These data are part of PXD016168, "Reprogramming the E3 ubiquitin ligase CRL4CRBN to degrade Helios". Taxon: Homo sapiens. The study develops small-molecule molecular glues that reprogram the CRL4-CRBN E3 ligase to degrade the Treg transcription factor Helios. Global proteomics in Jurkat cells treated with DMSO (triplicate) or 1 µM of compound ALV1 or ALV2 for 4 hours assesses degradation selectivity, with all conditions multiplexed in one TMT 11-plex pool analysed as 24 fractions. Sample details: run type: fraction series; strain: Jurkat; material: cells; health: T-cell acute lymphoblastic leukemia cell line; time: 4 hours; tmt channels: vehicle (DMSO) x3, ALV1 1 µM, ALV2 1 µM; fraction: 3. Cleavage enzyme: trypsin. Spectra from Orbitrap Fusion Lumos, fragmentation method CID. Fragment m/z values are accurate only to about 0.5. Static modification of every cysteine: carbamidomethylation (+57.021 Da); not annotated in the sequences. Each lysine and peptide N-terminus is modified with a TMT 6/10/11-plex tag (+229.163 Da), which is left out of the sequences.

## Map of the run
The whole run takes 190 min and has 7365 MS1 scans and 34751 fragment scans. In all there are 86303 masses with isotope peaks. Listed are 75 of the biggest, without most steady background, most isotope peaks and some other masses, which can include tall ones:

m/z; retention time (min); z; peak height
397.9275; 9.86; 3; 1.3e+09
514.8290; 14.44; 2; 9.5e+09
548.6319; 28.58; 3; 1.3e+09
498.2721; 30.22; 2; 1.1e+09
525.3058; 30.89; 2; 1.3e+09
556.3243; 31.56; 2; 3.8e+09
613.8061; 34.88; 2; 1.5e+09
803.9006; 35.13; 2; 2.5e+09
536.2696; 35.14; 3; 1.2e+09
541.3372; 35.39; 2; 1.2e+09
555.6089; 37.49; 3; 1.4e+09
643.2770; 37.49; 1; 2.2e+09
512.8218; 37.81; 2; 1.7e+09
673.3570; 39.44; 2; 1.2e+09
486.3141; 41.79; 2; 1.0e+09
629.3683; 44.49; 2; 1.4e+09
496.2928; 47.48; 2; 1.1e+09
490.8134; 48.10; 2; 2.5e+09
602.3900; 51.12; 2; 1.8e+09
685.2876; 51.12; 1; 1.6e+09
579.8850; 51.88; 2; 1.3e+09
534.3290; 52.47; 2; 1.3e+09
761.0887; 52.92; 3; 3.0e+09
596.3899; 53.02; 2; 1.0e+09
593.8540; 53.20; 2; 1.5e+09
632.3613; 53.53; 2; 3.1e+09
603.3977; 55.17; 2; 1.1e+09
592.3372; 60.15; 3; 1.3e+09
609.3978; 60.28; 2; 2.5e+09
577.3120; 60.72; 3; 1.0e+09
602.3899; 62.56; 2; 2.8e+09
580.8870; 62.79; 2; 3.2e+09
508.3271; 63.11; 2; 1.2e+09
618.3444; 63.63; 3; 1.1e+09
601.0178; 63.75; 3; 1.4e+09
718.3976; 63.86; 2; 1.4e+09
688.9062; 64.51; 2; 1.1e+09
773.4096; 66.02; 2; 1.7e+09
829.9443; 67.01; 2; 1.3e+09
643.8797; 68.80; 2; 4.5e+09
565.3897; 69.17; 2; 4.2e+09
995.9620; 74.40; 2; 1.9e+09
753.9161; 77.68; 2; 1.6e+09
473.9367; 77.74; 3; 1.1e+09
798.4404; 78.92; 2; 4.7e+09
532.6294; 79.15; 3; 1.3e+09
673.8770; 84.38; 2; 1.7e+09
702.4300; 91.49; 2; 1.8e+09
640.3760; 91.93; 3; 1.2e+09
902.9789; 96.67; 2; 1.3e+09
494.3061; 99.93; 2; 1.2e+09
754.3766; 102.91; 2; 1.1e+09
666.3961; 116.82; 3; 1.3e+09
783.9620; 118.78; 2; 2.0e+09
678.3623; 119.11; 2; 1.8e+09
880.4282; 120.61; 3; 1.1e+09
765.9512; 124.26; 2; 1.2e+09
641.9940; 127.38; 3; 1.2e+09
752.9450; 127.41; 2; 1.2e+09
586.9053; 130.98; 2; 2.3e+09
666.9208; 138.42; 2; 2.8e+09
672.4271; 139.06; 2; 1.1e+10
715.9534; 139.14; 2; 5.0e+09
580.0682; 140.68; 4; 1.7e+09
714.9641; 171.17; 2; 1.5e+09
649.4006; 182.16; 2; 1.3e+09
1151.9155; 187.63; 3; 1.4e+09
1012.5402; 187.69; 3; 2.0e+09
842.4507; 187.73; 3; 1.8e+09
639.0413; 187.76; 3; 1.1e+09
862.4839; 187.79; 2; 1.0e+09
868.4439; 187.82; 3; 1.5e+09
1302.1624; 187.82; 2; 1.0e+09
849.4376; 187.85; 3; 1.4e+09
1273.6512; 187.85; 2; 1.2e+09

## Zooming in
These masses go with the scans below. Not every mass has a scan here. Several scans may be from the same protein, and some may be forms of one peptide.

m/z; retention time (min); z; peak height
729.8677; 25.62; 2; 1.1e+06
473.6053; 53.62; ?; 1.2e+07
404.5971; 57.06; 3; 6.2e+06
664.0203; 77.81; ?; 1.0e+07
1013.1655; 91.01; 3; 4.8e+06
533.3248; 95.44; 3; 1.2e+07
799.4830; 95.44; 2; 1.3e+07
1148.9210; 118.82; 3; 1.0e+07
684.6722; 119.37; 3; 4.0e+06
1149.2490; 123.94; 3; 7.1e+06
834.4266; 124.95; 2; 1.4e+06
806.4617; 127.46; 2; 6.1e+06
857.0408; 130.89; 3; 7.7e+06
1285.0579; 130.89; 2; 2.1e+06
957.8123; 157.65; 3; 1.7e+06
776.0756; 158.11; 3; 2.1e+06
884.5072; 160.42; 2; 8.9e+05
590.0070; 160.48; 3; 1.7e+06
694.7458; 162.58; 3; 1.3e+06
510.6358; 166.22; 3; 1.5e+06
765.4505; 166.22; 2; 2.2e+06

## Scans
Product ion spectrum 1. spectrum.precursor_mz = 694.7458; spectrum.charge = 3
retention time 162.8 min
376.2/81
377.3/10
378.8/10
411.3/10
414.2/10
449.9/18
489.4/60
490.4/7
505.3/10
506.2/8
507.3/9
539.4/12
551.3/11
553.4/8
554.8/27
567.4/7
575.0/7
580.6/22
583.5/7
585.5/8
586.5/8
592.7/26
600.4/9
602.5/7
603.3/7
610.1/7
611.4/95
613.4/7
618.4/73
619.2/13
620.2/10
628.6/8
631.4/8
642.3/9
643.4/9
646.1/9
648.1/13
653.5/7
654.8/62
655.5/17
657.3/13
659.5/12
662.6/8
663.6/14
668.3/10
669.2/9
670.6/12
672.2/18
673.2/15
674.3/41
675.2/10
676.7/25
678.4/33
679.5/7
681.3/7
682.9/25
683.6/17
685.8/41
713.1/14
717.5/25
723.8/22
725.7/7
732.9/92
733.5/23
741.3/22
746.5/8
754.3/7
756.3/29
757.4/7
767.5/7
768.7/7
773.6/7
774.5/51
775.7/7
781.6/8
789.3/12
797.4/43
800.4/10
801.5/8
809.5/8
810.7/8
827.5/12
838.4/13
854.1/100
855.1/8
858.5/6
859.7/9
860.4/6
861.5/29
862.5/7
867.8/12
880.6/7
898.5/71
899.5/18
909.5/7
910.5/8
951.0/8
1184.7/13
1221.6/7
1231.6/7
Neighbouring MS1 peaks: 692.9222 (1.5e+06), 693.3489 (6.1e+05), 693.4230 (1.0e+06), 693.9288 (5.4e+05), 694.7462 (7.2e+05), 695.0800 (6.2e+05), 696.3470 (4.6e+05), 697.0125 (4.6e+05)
Best match: DSPGAVAAPLISGVEIK
Assignment confidence: 0.99
Could also be: nothing close
Annotation: 376.2 [y1]; 377.3 [y1 13C]; 414.2 [b2-H2O or b7^2+]; 449.9 [b8^2+]; 489.4 [y2]; 490.4 [y2 13C]; 554.8 [b10^2+]; 600.4 [y3-H2O]; 602.5 [b11-H2O^2+]; 611.4 [b11^2+]; 618.4 [y3]; 628.6 [y10^2+]; 654.8 [b12^2+]; 657.3 [b5]; 674.3 [b13-H2O^2+]; 683.6 [b13^2+]; 717.5 [y4]; 732.9 [b14^2+]; 756.3 [b6]; 757.4 [b6 13C]; 774.5 [y5]; 775.7 [y5 13C]; 797.4 [b15^2+]; 827.5 [b7]; 854.1 [b16^2+]; 861.5 [y6]; 862.5 [y6 13C]; 898.5 [b8]; 899.5 [b8 13C]; 1184.7 [y9]; 1221.6 [b11]

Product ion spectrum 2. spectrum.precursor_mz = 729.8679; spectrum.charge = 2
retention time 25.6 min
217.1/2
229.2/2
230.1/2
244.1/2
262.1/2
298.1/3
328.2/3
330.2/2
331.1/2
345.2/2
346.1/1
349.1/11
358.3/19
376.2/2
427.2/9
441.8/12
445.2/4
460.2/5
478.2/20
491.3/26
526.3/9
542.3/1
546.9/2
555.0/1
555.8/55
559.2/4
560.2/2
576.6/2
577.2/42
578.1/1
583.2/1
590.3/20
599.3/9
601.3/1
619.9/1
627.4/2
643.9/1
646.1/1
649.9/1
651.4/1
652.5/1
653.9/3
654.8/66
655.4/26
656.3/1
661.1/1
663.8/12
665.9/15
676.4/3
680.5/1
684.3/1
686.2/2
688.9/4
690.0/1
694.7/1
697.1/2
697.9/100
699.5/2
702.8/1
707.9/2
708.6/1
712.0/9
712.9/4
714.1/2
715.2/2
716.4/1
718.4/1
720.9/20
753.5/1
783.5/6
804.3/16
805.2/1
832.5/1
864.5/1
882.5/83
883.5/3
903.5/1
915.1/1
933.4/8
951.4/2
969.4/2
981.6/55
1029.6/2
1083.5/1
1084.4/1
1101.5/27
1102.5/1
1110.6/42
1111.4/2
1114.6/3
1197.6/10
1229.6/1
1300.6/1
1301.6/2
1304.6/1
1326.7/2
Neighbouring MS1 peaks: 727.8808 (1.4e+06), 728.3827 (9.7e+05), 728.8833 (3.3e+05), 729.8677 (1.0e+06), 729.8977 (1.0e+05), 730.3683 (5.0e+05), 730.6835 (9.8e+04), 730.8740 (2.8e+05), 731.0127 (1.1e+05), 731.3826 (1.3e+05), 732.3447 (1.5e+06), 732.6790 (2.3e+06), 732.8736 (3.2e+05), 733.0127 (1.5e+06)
Best match: QPAEAGVVESEN
Assignment confidence: 0.99
Could also be: nothing close
Annotation: 244.1 [y2-H2O]; 349.1 [y3]; 358.3 [b1]; 427.2 [a2]; 460.2 [y4-H2O]; 478.2 [y4]; 526.3 [b3]; 559.2 [y5-H2O]; 577.2 [y5]; 578.1 [y5 13C]; 655.4 [b4]; 656.3 [b4 13C]; 676.4 [y6]; 720.9 [precursor-H2O^2+]; 783.5 [b6]; 804.3 [y8]; 805.2 [y8 13C]; 882.5 [b7]; 883.5 [b7 13C]; 933.4 [y9]; 981.6 [b8]; 1101.5 [y11]; 1102.5 [y11 13C]; 1110.6 [b9]; 1111.4 [b9 13C]; 1197.6 [b10]; 1326.7 [b11]

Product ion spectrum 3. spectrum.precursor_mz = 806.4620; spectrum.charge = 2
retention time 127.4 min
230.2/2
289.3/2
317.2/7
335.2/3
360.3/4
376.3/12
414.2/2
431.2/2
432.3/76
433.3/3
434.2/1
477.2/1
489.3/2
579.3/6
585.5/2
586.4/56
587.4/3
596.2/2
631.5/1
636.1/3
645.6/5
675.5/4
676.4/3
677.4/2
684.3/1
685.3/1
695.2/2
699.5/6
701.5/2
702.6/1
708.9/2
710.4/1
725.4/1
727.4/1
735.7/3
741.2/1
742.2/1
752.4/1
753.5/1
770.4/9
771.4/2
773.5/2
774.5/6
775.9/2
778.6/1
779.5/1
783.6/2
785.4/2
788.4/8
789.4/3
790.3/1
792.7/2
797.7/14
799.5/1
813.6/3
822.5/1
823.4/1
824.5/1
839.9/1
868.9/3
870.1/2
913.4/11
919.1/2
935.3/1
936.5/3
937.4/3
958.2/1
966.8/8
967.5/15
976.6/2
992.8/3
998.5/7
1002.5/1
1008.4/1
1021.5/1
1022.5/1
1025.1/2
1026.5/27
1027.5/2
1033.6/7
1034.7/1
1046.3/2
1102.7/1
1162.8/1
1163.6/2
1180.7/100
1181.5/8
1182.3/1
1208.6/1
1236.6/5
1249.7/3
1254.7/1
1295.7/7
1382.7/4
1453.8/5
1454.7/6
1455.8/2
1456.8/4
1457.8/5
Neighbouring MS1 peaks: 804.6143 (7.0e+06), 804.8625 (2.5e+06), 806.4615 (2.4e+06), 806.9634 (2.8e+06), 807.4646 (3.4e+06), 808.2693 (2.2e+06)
Best match: SN[+0.9840]FGYNIPLK
Assignment confidence: 0.98
Could also be: nothing close
Annotation: 317.2 [b1]; 376.3 [y1]; 414.2 [b2-H2O]; 432.3 [b2]; 433.3 [b2 13C]; 489.3 [y2]; 579.3 [b3]; 586.4 [y3]; 587.4 [y3 13C]; 699.5 [y4]; 797.7 [precursor-H2O^2+]; 813.6 [y5]; 913.4 [b6]; 998.5 [a7]; 1026.5 [b7]; 1027.5 [b7 13C]; 1033.6 [y7]; 1034.7 [y7 13C]; 1180.7 [y8]; 1181.5 [y8 13C]; 1236.6 [b9]; 1295.7 [y9]

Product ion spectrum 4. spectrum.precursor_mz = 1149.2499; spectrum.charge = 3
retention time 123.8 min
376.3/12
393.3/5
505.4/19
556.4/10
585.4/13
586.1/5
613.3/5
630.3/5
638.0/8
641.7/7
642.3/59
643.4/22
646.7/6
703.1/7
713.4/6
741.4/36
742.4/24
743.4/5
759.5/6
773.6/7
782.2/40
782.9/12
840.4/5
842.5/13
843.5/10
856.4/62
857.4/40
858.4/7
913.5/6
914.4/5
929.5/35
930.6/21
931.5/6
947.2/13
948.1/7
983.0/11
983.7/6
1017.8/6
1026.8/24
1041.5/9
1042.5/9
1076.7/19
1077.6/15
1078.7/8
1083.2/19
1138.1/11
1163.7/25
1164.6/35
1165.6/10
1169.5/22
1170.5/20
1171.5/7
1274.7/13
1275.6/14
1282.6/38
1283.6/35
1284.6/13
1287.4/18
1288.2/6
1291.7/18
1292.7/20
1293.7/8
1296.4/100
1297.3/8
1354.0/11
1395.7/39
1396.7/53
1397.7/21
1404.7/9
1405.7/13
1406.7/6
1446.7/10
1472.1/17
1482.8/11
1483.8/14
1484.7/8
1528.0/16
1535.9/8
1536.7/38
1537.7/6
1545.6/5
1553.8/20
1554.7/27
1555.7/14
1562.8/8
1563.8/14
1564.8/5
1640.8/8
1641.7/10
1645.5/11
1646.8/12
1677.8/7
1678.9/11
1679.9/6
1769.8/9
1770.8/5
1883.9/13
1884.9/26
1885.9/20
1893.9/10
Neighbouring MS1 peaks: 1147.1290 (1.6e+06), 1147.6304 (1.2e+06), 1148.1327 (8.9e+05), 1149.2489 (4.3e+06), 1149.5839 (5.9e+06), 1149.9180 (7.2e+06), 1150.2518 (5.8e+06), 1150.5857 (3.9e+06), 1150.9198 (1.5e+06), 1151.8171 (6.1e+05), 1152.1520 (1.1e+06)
Best match: YYGQN[+0.9840]GQQILSASQDGTLQSFSTVHEK
Assignment confidence: 0.70
Could also be: YYGQ[+0.9840]NGQQILSASQDGTLQSFSTVHEK - 0.25
The fragments leave the site open.
Annotation under the best match: 376.3 [y1]; 393.3 [b1]; 505.4 [y2]; 556.4 [b2]; 585.4 [a3 or b8^2+]; 613.3 [b3]; 642.3 [y3]; 643.4 [y3 13C]; 703.1 [y10^2+]; 713.4 [a4]; 741.4 [b4 or y4]; 782.2 [y12^2+]; 842.5 [y5]; 856.4 [b5]; 857.4 [b5 13C]; 913.5 [b6]; 929.5 [y6]; 930.6 [y6 13C]; 947.2 [y15^2+]; 983.0 [y16^2+]; 1041.5 [b7]; 1076.7 [y7]; 1077.6 [y7 13C]; 1163.7 [y8]; 1169.5 [b8]; 1274.7 [y9-NH3]; 1282.6 [b9]; 1283.6 [b9 13C]; 1291.7 [y9]; 1395.7 [b10]; 1404.7 [y10]; 1482.8 [b11]; 1536.7 [b12-NH3]; 1537.7 [b12-NH3 13C]; 1553.8 [b12]; 1562.8 [y12]; 1640.8 [b13]; 1641.7 [b13 13C]; 1677.8 [y13]; 1883.9 [b15]

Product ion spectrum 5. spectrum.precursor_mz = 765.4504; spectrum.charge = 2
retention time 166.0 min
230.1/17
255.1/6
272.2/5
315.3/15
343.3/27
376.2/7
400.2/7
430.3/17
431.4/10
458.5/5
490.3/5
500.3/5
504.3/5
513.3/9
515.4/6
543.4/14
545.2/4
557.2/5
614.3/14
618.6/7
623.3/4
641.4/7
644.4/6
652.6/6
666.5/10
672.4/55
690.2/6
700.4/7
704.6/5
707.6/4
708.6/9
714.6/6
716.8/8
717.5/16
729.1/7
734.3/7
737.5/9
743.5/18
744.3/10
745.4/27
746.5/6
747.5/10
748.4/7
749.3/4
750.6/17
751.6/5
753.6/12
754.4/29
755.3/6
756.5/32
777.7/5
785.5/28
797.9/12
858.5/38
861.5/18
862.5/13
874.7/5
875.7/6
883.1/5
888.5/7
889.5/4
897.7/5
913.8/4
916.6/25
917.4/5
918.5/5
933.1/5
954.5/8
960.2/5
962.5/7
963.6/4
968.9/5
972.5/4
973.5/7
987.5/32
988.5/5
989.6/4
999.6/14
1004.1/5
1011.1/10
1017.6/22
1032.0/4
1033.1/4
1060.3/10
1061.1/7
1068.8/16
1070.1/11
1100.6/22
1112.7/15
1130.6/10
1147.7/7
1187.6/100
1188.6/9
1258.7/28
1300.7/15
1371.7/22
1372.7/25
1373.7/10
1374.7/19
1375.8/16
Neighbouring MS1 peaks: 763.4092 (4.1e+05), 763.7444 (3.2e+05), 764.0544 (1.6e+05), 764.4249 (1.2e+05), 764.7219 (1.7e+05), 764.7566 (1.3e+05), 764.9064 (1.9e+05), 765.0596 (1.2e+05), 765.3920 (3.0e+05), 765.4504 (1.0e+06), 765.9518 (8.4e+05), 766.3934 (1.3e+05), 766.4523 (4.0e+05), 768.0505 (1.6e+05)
Best match: ISLEIMTLQPR
Assignment confidence: 0.99
Could also be: nothing close
Annotation: 255.1 [y2-NH3]; 272.2 [y2]; 315.3 [a1]; 343.3 [b1]; 400.2 [y3]; 430.3 [b2]; 513.3 [y4]; 515.4 [a3]; 543.4 [b3]; 614.3 [y5]; 644.4 [a4]; 672.4 [b4]; 745.4 [y6]; 746.5 [y6 13C]; 756.5 [precursor-H2O^2+]; 785.5 [b5]; 858.5 [y7]; 916.6 [b6]; 917.4 [b6 13C]; 987.5 [y8]; 988.5 [y8 13C]; 999.6 [b7-H2O]; 1017.6 [b7]; 1100.6 [y9]; 1112.7 [b8-H2O]; 1130.6 [b8]; 1187.6 [y10]; 1188.6 [y10 13C]; 1258.7 [b9]

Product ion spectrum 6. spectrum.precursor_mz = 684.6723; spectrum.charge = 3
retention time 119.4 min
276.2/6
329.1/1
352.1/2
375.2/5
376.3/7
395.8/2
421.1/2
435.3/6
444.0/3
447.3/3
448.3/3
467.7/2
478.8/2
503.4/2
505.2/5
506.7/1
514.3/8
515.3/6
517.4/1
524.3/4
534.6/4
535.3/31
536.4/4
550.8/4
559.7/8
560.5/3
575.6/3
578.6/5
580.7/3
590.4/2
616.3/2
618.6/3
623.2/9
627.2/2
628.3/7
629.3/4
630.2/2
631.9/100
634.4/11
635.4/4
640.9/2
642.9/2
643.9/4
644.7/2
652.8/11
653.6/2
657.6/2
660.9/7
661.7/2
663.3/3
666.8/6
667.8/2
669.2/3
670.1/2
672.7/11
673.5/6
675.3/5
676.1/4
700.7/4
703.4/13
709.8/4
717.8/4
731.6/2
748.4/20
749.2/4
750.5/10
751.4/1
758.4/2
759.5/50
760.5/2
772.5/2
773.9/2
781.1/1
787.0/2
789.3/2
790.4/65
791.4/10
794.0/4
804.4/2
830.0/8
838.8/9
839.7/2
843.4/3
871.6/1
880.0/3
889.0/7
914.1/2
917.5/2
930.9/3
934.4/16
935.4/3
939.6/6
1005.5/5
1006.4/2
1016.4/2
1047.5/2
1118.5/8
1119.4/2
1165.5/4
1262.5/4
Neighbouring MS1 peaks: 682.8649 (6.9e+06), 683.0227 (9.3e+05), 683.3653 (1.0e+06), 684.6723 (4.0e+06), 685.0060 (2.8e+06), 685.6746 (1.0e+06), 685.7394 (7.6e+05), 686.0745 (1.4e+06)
Best match: AFSPASPCAWNVCVTR
Assignment confidence: 0.99
Could also be: nothing close
Annotation: 276.2 [y2]; 375.2 [y3]; 448.3 [b2]; 524.3 [b8^2+]; 535.3 [y4 or b3]; 559.7 [b9^2+]; 623.2 [y10-NH3^2+ or y10-H2O^2+]; 631.9 [y10^2+]; 634.4 [y5]; 635.4 [y5 13C]; 652.8 [b10^2+]; 703.4 [b5]; 748.4 [y6]; 749.2 [y6 13C]; 750.5 [b12-H2O^2+ or y13-H2O^2+]; 759.5 [y13^2+ or b12^2+]; 790.4 [b6]; 791.4 [b6 13C]; 889.0 [b14^2+]; 917.5 [y7-NH3]; 934.4 [y7]; 935.4 [y7 13C]; 1005.5 [y8]; 1006.4 [y8 13C]; 1047.5 [b8]; 1118.5 [b9]; 1119.4 [b9 13C]; 1165.5 [y9]; 1262.5 [y10]

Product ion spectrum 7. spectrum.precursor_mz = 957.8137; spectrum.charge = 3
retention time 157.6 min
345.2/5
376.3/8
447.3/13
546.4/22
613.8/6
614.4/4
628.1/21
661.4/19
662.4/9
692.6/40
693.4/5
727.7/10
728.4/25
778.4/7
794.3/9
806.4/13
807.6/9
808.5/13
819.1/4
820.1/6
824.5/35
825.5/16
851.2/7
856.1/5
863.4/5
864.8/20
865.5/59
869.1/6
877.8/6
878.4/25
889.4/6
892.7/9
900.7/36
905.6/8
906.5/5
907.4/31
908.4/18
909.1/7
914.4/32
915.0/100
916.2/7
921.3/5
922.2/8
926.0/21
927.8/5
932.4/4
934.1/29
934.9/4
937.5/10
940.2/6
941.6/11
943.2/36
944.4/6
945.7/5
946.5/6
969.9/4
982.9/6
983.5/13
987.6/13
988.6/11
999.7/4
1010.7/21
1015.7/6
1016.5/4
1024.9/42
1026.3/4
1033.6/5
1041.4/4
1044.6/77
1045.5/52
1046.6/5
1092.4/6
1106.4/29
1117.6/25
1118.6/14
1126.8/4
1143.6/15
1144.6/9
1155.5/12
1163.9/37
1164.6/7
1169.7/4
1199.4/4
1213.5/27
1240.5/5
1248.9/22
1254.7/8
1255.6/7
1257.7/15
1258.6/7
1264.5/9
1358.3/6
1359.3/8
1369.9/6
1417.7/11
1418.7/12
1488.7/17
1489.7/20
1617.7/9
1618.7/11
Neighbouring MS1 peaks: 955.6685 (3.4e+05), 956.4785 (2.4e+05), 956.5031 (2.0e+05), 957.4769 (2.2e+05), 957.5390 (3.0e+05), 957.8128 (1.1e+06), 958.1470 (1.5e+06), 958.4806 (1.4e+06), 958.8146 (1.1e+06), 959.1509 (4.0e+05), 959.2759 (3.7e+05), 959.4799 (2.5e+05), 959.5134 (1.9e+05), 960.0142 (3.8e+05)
Best match: DFAGWTPLHEACNVGYYDVAK
Assignment confidence: 0.99
Could also be: nothing close
Annotation: 345.2 [b1]; 376.3 [y1]; 447.3 [y2]; 546.4 [y3]; 628.1 [b9^2+]; 661.4 [y4]; 662.4 [y4 13C]; 692.6 [b10^2+]; 727.7 [b11^2+]; 778.4 [a5]; 794.3 [y19^3+]; 806.4 [b5]; 824.5 [y5]; 825.5 [y5 13C]; 864.8 [b13^2+]; 878.4 [y13^2+]; 889.4 [b6-H2O]; 905.6 [b14-H2O^2+]; 907.4 [b6]; 908.4 [b6 13C]; 914.4 [b14^2+]; 934.1 [b15-H2O^2+]; 943.2 [b15^2+]; 987.6 [y6]; 1024.9 [b16^2+]; 1033.6 [y16^2+]; 1044.6 [y7]; 1045.5 [y7 13C]; 1106.4 [b17^2+]; 1117.6 [b8]; 1118.6 [b8 13C]; 1143.6 [y8]; 1144.6 [y8 13C]; 1163.9 [b18^2+]; 1213.5 [b19^2+]; 1248.9 [b20^2+]; 1254.7 [b9]; 1255.6 [b9 13C]; 1257.7 [y9]; 1258.6 [y9 13C]; 1264.5 [y20^2+]; 1417.7 [y10]; 1488.7 [y11]; 1489.7 [y11 13C]; 1617.7 [y12]

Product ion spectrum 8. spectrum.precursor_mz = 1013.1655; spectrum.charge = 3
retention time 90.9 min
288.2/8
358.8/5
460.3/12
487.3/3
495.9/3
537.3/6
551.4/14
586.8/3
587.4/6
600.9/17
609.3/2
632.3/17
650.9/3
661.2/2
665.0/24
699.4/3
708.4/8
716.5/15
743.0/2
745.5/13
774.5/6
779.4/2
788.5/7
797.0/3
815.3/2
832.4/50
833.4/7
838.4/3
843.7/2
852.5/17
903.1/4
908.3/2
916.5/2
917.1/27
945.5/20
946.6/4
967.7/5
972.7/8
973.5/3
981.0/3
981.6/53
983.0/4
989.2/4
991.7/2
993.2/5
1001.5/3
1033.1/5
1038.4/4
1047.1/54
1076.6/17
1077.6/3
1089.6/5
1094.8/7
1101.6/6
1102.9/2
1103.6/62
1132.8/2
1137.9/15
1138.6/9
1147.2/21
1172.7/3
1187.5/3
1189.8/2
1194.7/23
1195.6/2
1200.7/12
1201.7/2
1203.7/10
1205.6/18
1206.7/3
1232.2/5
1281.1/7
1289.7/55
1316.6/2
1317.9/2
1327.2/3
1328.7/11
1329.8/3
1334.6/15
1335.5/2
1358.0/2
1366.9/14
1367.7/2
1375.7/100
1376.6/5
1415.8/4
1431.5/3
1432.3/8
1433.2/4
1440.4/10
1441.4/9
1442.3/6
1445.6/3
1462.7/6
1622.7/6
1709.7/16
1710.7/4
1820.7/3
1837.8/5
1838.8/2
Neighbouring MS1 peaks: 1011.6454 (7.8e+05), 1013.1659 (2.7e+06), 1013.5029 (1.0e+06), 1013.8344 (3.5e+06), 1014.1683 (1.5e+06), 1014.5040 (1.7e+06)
Best match: KEPCQVQSCQEEMISLGDGDIR
Assignment confidence: 0.99
Could also be: nothing close
Annotation: 288.2 [y2]; 358.8 [b2^2+]; 460.3 [y4]; 487.3 [b4^2+]; 551.4 [b5^2+]; 587.4 [b1]; 600.9 [b6^2+]; 632.3 [y6]; 665.0 [b7^2+]; 699.4 [b2-NH3]; 708.4 [b8^2+]; 716.5 [b2]; 745.5 [y7]; 788.5 [b9^2+]; 832.4 [y8]; 833.4 [y8 13C]; 852.5 [b10^2+]; 917.1 [b11^2+]; 945.5 [y9]; 946.6 [y9 13C]; 972.7 [b12-H2O^2+]; 981.6 [b12^2+]; 1033.1 [y18^2+]; 1047.1 [b13^2+]; 1076.6 [y10]; 1077.6 [y10 13C]; 1101.6 [b5]; 1103.6 [b14^2+]; 1147.2 [b15^2+]; 1194.7 [b16-H2O^2+]; 1200.7 [b6]; 1201.7 [b6 13C]; 1203.7 [b16^2+]; 1205.6 [y11]; 1206.7 [y11 13C]; 1232.2 [b17^2+]; 1289.7 [b18^2+]; 1328.7 [b7]; 1329.8 [b7 13C]; 1334.6 [y12]; 1335.5 [y12 13C]; 1366.9 [b20-H2O^2+]; 1375.7 [b20^2+]; 1415.8 [b8]; 1432.3 [b21^2+]; 1462.7 [y13]; 1622.7 [y14]; 1709.7 [y15]; 1710.7 [y15 13C]; 1837.8 [y16]; 1838.8 [y16 13C]

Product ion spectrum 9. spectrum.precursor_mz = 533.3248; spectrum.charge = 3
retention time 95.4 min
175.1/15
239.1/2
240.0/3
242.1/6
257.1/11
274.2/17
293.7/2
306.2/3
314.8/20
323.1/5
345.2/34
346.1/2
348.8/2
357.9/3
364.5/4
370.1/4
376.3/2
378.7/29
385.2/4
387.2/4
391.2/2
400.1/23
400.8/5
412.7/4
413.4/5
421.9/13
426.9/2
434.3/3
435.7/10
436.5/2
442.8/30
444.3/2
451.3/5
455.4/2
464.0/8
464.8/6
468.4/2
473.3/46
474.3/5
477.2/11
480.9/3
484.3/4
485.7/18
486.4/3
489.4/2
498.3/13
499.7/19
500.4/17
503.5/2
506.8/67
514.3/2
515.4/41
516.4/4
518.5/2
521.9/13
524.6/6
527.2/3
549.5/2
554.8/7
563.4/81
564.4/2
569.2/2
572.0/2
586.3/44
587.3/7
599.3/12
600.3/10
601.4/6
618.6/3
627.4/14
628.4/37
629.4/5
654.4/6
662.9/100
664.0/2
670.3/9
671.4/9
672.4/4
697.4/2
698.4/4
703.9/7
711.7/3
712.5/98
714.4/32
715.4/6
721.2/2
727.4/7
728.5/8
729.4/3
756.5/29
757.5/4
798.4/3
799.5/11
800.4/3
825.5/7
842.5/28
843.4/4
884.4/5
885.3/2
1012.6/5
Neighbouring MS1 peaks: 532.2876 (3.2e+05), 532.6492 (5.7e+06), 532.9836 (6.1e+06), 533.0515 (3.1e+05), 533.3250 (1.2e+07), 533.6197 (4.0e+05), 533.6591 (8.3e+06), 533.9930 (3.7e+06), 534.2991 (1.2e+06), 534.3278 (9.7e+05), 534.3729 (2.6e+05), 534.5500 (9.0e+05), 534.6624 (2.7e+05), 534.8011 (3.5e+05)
Best match: TLALQQQLQAVR
Assignment confidence: 0.99
Could also be: nothing close
Annotation: 175.1 [y1]; 257.1 [y2-NH3]; 274.2 [y2]; 314.8 [b4^2+]; 345.2 [y3]; 357.9 [y6^2+]; 378.7 [b5^2+]; 421.9 [y7^2+]; 442.8 [b6^2+]; 444.3 [b2]; 473.3 [y4]; 474.3 [y4 13C]; 485.7 [y8^2+]; 506.8 [b7^2+]; 515.4 [b3]; 516.4 [b3 13C]; 563.4 [b8^2+]; 586.3 [y5]; 587.3 [y5 13C]; 627.4 [b9^2+]; 628.4 [b4]; 629.4 [b4 13C]; 662.9 [b10^2+]; 712.5 [b11^2+]; 714.4 [y6]; 715.4 [y6 13C]; 756.5 [b5]; 757.5 [b5 13C]; 842.5 [y7]; 843.4 [y7 13C]; 1012.6 [b7]

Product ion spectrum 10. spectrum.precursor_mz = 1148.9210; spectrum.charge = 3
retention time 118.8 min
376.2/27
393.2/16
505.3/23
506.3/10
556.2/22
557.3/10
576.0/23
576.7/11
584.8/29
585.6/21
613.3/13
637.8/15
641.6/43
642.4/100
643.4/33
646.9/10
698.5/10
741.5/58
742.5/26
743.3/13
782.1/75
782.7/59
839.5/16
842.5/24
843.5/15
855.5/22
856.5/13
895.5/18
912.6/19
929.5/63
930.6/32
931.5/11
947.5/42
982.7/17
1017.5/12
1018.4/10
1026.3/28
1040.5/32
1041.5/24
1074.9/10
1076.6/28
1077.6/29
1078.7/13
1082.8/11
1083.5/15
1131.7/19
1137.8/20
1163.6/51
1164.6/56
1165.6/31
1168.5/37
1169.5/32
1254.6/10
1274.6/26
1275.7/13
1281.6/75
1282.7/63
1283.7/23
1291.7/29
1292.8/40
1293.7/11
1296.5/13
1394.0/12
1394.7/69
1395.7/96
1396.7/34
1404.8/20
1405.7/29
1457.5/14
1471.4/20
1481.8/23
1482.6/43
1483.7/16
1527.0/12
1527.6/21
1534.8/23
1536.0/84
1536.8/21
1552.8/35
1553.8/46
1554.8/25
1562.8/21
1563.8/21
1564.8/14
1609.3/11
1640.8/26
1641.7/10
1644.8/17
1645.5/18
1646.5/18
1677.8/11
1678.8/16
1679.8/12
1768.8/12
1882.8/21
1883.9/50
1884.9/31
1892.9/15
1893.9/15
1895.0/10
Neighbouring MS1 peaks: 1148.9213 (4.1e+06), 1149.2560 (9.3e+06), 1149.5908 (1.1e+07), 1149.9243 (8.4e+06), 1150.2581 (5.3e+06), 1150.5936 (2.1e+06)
Best match: YYGQNGQQILSASQDGTLQSFSTVHEK
Assignment confidence: 0.99
Could also be: nothing close
Annotation: 376.2 [y1]; 393.2 [b1]; 505.3 [y2]; 506.3 [y2 13C]; 556.2 [b2]; 557.3 [b2 13C]; 613.3 [b3]; 642.4 [y3]; 643.4 [y3 13C]; 741.5 [y4]; 742.5 [y4 13C]; 782.1 [y12^2+]; 839.5 [y13^2+]; 842.5 [y5]; 843.5 [y5 13C]; 855.5 [b5]; 856.5 [b5 13C]; 912.6 [b6 or y6-NH3]; 929.5 [y6]; 930.6 [y6 13C]; 947.5 [y15^2+]; 982.7 [y16^2+]; 1026.3 [y17^2+]; 1040.5 [b7]; 1041.5 [b7 13C]; 1076.6 [y7]; 1077.6 [b18^2+]; 1082.8 [y18^2+]; 1163.6 [y8]; 1168.5 [b8]; 1169.5 [b8 13C]; 1274.6 [y9-NH3]; 1275.7 [y9-NH3 13C]; 1281.6 [b9]; 1282.7 [b9 13C]; 1291.7 [y9]; 1394.7 [b10]; 1404.8 [y10]; 1481.8 [b11]; 1527.0 [y26^2+]; 1534.8 [b12-H2O]; 1552.8 [b12]; 1562.8 [y12]; 1563.8 [y12 13C]; 1677.8 [y13]; 1882.8 [b15]; 1892.9 [y15]; 1893.9 [y15 13C]

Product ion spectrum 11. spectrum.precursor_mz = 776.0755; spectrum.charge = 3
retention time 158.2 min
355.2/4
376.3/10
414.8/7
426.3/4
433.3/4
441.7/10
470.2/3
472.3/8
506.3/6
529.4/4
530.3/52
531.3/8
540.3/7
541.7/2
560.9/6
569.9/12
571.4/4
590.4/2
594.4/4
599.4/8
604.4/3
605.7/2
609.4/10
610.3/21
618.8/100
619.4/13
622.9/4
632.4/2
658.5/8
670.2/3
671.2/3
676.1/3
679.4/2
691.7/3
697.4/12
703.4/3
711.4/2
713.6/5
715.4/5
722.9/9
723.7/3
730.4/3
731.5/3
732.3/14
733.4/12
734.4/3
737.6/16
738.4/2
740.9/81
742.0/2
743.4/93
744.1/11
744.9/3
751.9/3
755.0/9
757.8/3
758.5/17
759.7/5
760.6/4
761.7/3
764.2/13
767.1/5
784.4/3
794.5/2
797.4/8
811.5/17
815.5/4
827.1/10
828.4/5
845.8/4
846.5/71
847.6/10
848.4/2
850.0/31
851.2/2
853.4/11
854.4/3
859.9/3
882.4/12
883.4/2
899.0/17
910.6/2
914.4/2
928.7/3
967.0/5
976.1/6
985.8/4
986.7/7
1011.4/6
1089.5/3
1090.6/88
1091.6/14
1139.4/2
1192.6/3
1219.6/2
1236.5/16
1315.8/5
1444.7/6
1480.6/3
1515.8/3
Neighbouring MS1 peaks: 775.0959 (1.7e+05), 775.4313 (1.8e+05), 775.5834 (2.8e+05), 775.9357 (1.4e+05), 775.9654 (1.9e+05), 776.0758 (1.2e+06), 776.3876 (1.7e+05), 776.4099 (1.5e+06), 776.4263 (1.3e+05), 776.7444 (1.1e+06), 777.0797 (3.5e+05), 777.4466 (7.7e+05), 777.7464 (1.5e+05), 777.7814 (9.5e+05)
Best match: no reliable match

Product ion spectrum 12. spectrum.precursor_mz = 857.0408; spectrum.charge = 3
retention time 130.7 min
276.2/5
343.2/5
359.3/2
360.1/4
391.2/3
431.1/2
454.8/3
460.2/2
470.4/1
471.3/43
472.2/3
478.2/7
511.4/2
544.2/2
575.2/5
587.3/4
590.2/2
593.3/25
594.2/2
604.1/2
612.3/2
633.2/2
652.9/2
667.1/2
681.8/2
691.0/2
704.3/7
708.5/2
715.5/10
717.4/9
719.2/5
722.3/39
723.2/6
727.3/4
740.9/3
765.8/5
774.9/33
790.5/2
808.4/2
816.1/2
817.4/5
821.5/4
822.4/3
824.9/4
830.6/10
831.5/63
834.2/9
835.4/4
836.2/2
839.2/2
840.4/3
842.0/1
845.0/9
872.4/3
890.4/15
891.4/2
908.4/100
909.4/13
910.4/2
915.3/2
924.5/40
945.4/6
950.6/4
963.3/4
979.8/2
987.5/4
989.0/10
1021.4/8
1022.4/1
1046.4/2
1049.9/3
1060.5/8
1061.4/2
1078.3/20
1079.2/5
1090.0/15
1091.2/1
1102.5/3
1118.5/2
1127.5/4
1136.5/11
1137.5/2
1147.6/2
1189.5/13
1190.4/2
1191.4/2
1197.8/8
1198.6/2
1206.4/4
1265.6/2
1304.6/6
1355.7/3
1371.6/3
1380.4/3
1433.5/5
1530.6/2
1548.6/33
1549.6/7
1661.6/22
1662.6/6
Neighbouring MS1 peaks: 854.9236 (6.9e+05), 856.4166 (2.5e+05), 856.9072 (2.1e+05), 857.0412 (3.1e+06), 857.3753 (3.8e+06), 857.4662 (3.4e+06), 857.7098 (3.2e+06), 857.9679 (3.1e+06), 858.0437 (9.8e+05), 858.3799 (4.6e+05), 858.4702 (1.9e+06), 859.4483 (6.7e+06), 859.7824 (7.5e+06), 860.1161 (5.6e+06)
Best match: IQPFDDDEDEDIWEDSDTR
Assignment confidence: 0.99
Could also be: nothing close
Annotation: 276.2 [y2]; 343.2 [b1]; 391.2 [y3]; 454.8 [y7^2+]; 471.3 [b2]; 472.2 [b2 13C]; 478.2 [y4]; 575.2 [y5-H2O]; 593.3 [y5]; 594.2 [y5 13C]; 633.2 [y10^2+]; 652.9 [b9^2+]; 704.3 [y6-H2O]; 715.5 [b4]; 717.4 [b10^2+]; 722.3 [y6]; 723.2 [y6 13C]; 765.8 [b11-H2O^2+]; 774.9 [b11^2+]; 830.6 [b5]; 831.5 [b12^2+]; 890.4 [y7-H2O]; 908.4 [y7]; 909.4 [y7 13C]; 924.5 [b13^2+]; 945.4 [b6]; 989.0 [b14^2+]; 1021.4 [y8]; 1022.4 [y8 13C]; 1049.9 [y17^2+]; 1060.5 [b7]; 1061.4 [b7 13C]; 1090.0 [b16^2+]; 1136.5 [y9]; 1137.5 [y9 13C]; 1189.5 [b8]; 1190.4 [b8 13C]; 1265.6 [y10]; 1304.6 [b9]; 1433.5 [b10]; 1548.6 [b11]; 1549.6 [b11 13C]; 1661.6 [b12]; 1662.6 [b12 13C]

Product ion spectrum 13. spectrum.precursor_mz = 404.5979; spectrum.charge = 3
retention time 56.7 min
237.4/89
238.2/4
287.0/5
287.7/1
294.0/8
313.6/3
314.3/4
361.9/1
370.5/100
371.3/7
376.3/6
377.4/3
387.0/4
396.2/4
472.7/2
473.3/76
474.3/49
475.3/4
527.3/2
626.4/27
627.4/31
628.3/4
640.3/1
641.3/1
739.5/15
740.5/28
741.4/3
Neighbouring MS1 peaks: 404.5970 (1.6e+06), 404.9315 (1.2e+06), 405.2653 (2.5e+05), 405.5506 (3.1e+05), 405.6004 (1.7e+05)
Best match: APEVLPK
Assignment confidence: 0.35
Could also be: ELGPLPK - 0.25; ELGLPPK - 0.10; something unlisted - 0.30
Annotation under the best match: 237.4 [y2^2+]; 313.6 [b4^2+]; 370.5 [b5^2+]; 376.3 [y1]; 473.3 [y2]; 527.3 [b3]; 626.4 [b4]; 739.5 [b5]

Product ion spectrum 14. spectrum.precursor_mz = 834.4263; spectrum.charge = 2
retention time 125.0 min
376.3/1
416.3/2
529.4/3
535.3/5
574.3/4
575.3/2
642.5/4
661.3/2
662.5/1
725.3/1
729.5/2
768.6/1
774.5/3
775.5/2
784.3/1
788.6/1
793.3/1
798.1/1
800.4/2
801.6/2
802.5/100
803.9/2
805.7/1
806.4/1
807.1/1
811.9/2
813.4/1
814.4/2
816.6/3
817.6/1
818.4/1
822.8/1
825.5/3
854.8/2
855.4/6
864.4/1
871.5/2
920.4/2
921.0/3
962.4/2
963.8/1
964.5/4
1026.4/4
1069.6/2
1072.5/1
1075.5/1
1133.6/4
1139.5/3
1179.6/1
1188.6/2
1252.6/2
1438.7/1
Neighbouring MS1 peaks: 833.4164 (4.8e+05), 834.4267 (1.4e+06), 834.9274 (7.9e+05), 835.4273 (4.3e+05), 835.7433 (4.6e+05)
Best match: WLISAAM[+15.9949]DCSIR
Assignment confidence: 0.90
Could also be: nothing close
Annotation: 416.3 [b1]; 529.4 [b2]; 535.3 [y4]; 642.5 [b3]; 825.5 [precursor-H2O^2+]; 1026.4 [y9]; 1133.6 [b8]; 1139.5 [y10]

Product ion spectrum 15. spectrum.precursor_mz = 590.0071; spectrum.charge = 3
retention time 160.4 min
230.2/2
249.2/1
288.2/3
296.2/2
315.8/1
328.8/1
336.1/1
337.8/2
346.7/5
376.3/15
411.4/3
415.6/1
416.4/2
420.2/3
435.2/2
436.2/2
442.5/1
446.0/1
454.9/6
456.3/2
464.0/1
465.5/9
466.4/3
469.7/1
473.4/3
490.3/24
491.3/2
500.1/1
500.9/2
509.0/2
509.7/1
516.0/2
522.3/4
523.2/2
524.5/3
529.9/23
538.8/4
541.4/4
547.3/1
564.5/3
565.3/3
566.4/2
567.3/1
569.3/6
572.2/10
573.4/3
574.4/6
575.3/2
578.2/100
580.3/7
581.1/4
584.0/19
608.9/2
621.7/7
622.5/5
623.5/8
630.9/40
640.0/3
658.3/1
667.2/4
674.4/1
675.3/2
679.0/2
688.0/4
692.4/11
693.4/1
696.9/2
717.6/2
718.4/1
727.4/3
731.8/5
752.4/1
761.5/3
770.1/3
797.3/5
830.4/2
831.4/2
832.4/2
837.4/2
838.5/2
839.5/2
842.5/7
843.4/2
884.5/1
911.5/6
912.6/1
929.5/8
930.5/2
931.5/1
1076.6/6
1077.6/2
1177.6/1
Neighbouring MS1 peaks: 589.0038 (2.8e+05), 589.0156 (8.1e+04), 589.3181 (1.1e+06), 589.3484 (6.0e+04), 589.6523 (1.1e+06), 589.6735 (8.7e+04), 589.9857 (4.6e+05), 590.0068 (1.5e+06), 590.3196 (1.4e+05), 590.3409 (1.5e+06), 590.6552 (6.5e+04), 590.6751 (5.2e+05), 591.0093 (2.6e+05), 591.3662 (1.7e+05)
Best match: VIVWDSFTTNK
Assignment confidence: 0.99
Could also be: nothing close
Annotation: 296.2 [y3^2+]; 346.7 [y4^2+]; 376.3 [y1]; 420.2 [y5^2+]; 465.5 [b6^2+]; 490.3 [y2]; 491.3 [y2 13C]; 529.9 [b7-H2O^2+]; 538.8 [b7^2+]; 541.4 [b3]; 574.4 [y3-NH3]; 575.3 [y3-NH3 13C]; 584.0 [precursor-H2O^3+]; 630.9 [b9-H2O^2+]; 640.0 [b9^2+]; 692.4 [y4]; 693.4 [y4 13C]; 727.4 [b4]; 839.5 [y5]; 842.5 [b5]; 843.4 [b5 13C]; 911.5 [b6-H2O]; 912.6 [b6-H2O 13C]; 929.5 [b6]; 930.5 [b6 13C]; 1076.6 [b7]; 1077.6 [b7 13C]

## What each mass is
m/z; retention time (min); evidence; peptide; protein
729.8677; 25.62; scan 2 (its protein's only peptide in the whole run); QPAEAGVVESEN; CENPS (rests on one peptide)
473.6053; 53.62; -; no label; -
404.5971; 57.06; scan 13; APEVLPK (only a guess); -
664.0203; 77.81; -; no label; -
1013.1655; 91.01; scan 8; KEPCQVQSCQEEMISLGDGDIR; NCAPH
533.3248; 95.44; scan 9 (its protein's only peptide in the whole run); TLALQQQLQAVR; HMG20B (rests on one peptide)
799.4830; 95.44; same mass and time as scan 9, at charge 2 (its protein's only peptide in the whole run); TLALQQQLQAVR; HMG20B (rests on one peptide)
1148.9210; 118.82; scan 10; YYGQNGQQILSASQDGTLQSFSTVHEK; WDR36
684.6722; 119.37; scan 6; AFSPASPCAWNVCVTR; PPP6R2 (or a close relative)
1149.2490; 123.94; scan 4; YYGQN[+0.9840]GQQILSASQDGTLQSFSTVHEK (site uncertain); WDR36
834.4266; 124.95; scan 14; WLISAAM[+15.9949]DCSIR; WDR36
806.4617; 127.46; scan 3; SN[+0.9840]FGYNIPLK; PSMA3
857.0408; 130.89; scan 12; IQPFDDDEDEDIWEDSDTR; PPP6R2 (or a close relative)
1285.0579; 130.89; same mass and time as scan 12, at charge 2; IQPFDDDEDEDIWEDSDTR; PPP6R2 (or a close relative)
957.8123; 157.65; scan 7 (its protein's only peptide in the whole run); DFAGWTPLHEACNVGYYDVAK; ANKRD12 (rests on one peptide)
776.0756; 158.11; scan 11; no label; -
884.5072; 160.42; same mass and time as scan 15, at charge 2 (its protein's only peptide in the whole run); VIVWDSFTTNK; GNB5 (rests on one peptide)
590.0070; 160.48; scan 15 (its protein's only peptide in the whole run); VIVWDSFTTNK; GNB5 (rests on one peptide)
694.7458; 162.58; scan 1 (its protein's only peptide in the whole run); DSPGAVAAPLISGVEIK; VPS13D (rests on one peptide)
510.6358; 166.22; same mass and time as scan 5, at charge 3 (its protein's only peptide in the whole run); ISLEIMTLQPR; FLOT2 (rests on one peptide)
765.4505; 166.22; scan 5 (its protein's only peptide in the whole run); ISLEIMTLQPR; FLOT2 (rests on one peptide)

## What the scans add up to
- Scans 4, 10 and 14: 2 peptides of WD repeat-containing protein 36 (WDR36, Q8NI36). These scans cover residues 331-357 and 580-591 of its 895 residues.
- Scans 6 and 12: 2 peptides of Isoform 2 of Serine/threonine-protein phosphatase 6 regulatory subunit 2 (PPP6R2, O75170-2). These scans cover residues 600-618 and 765-780 of its 927 residues. Each could also come from a close relative.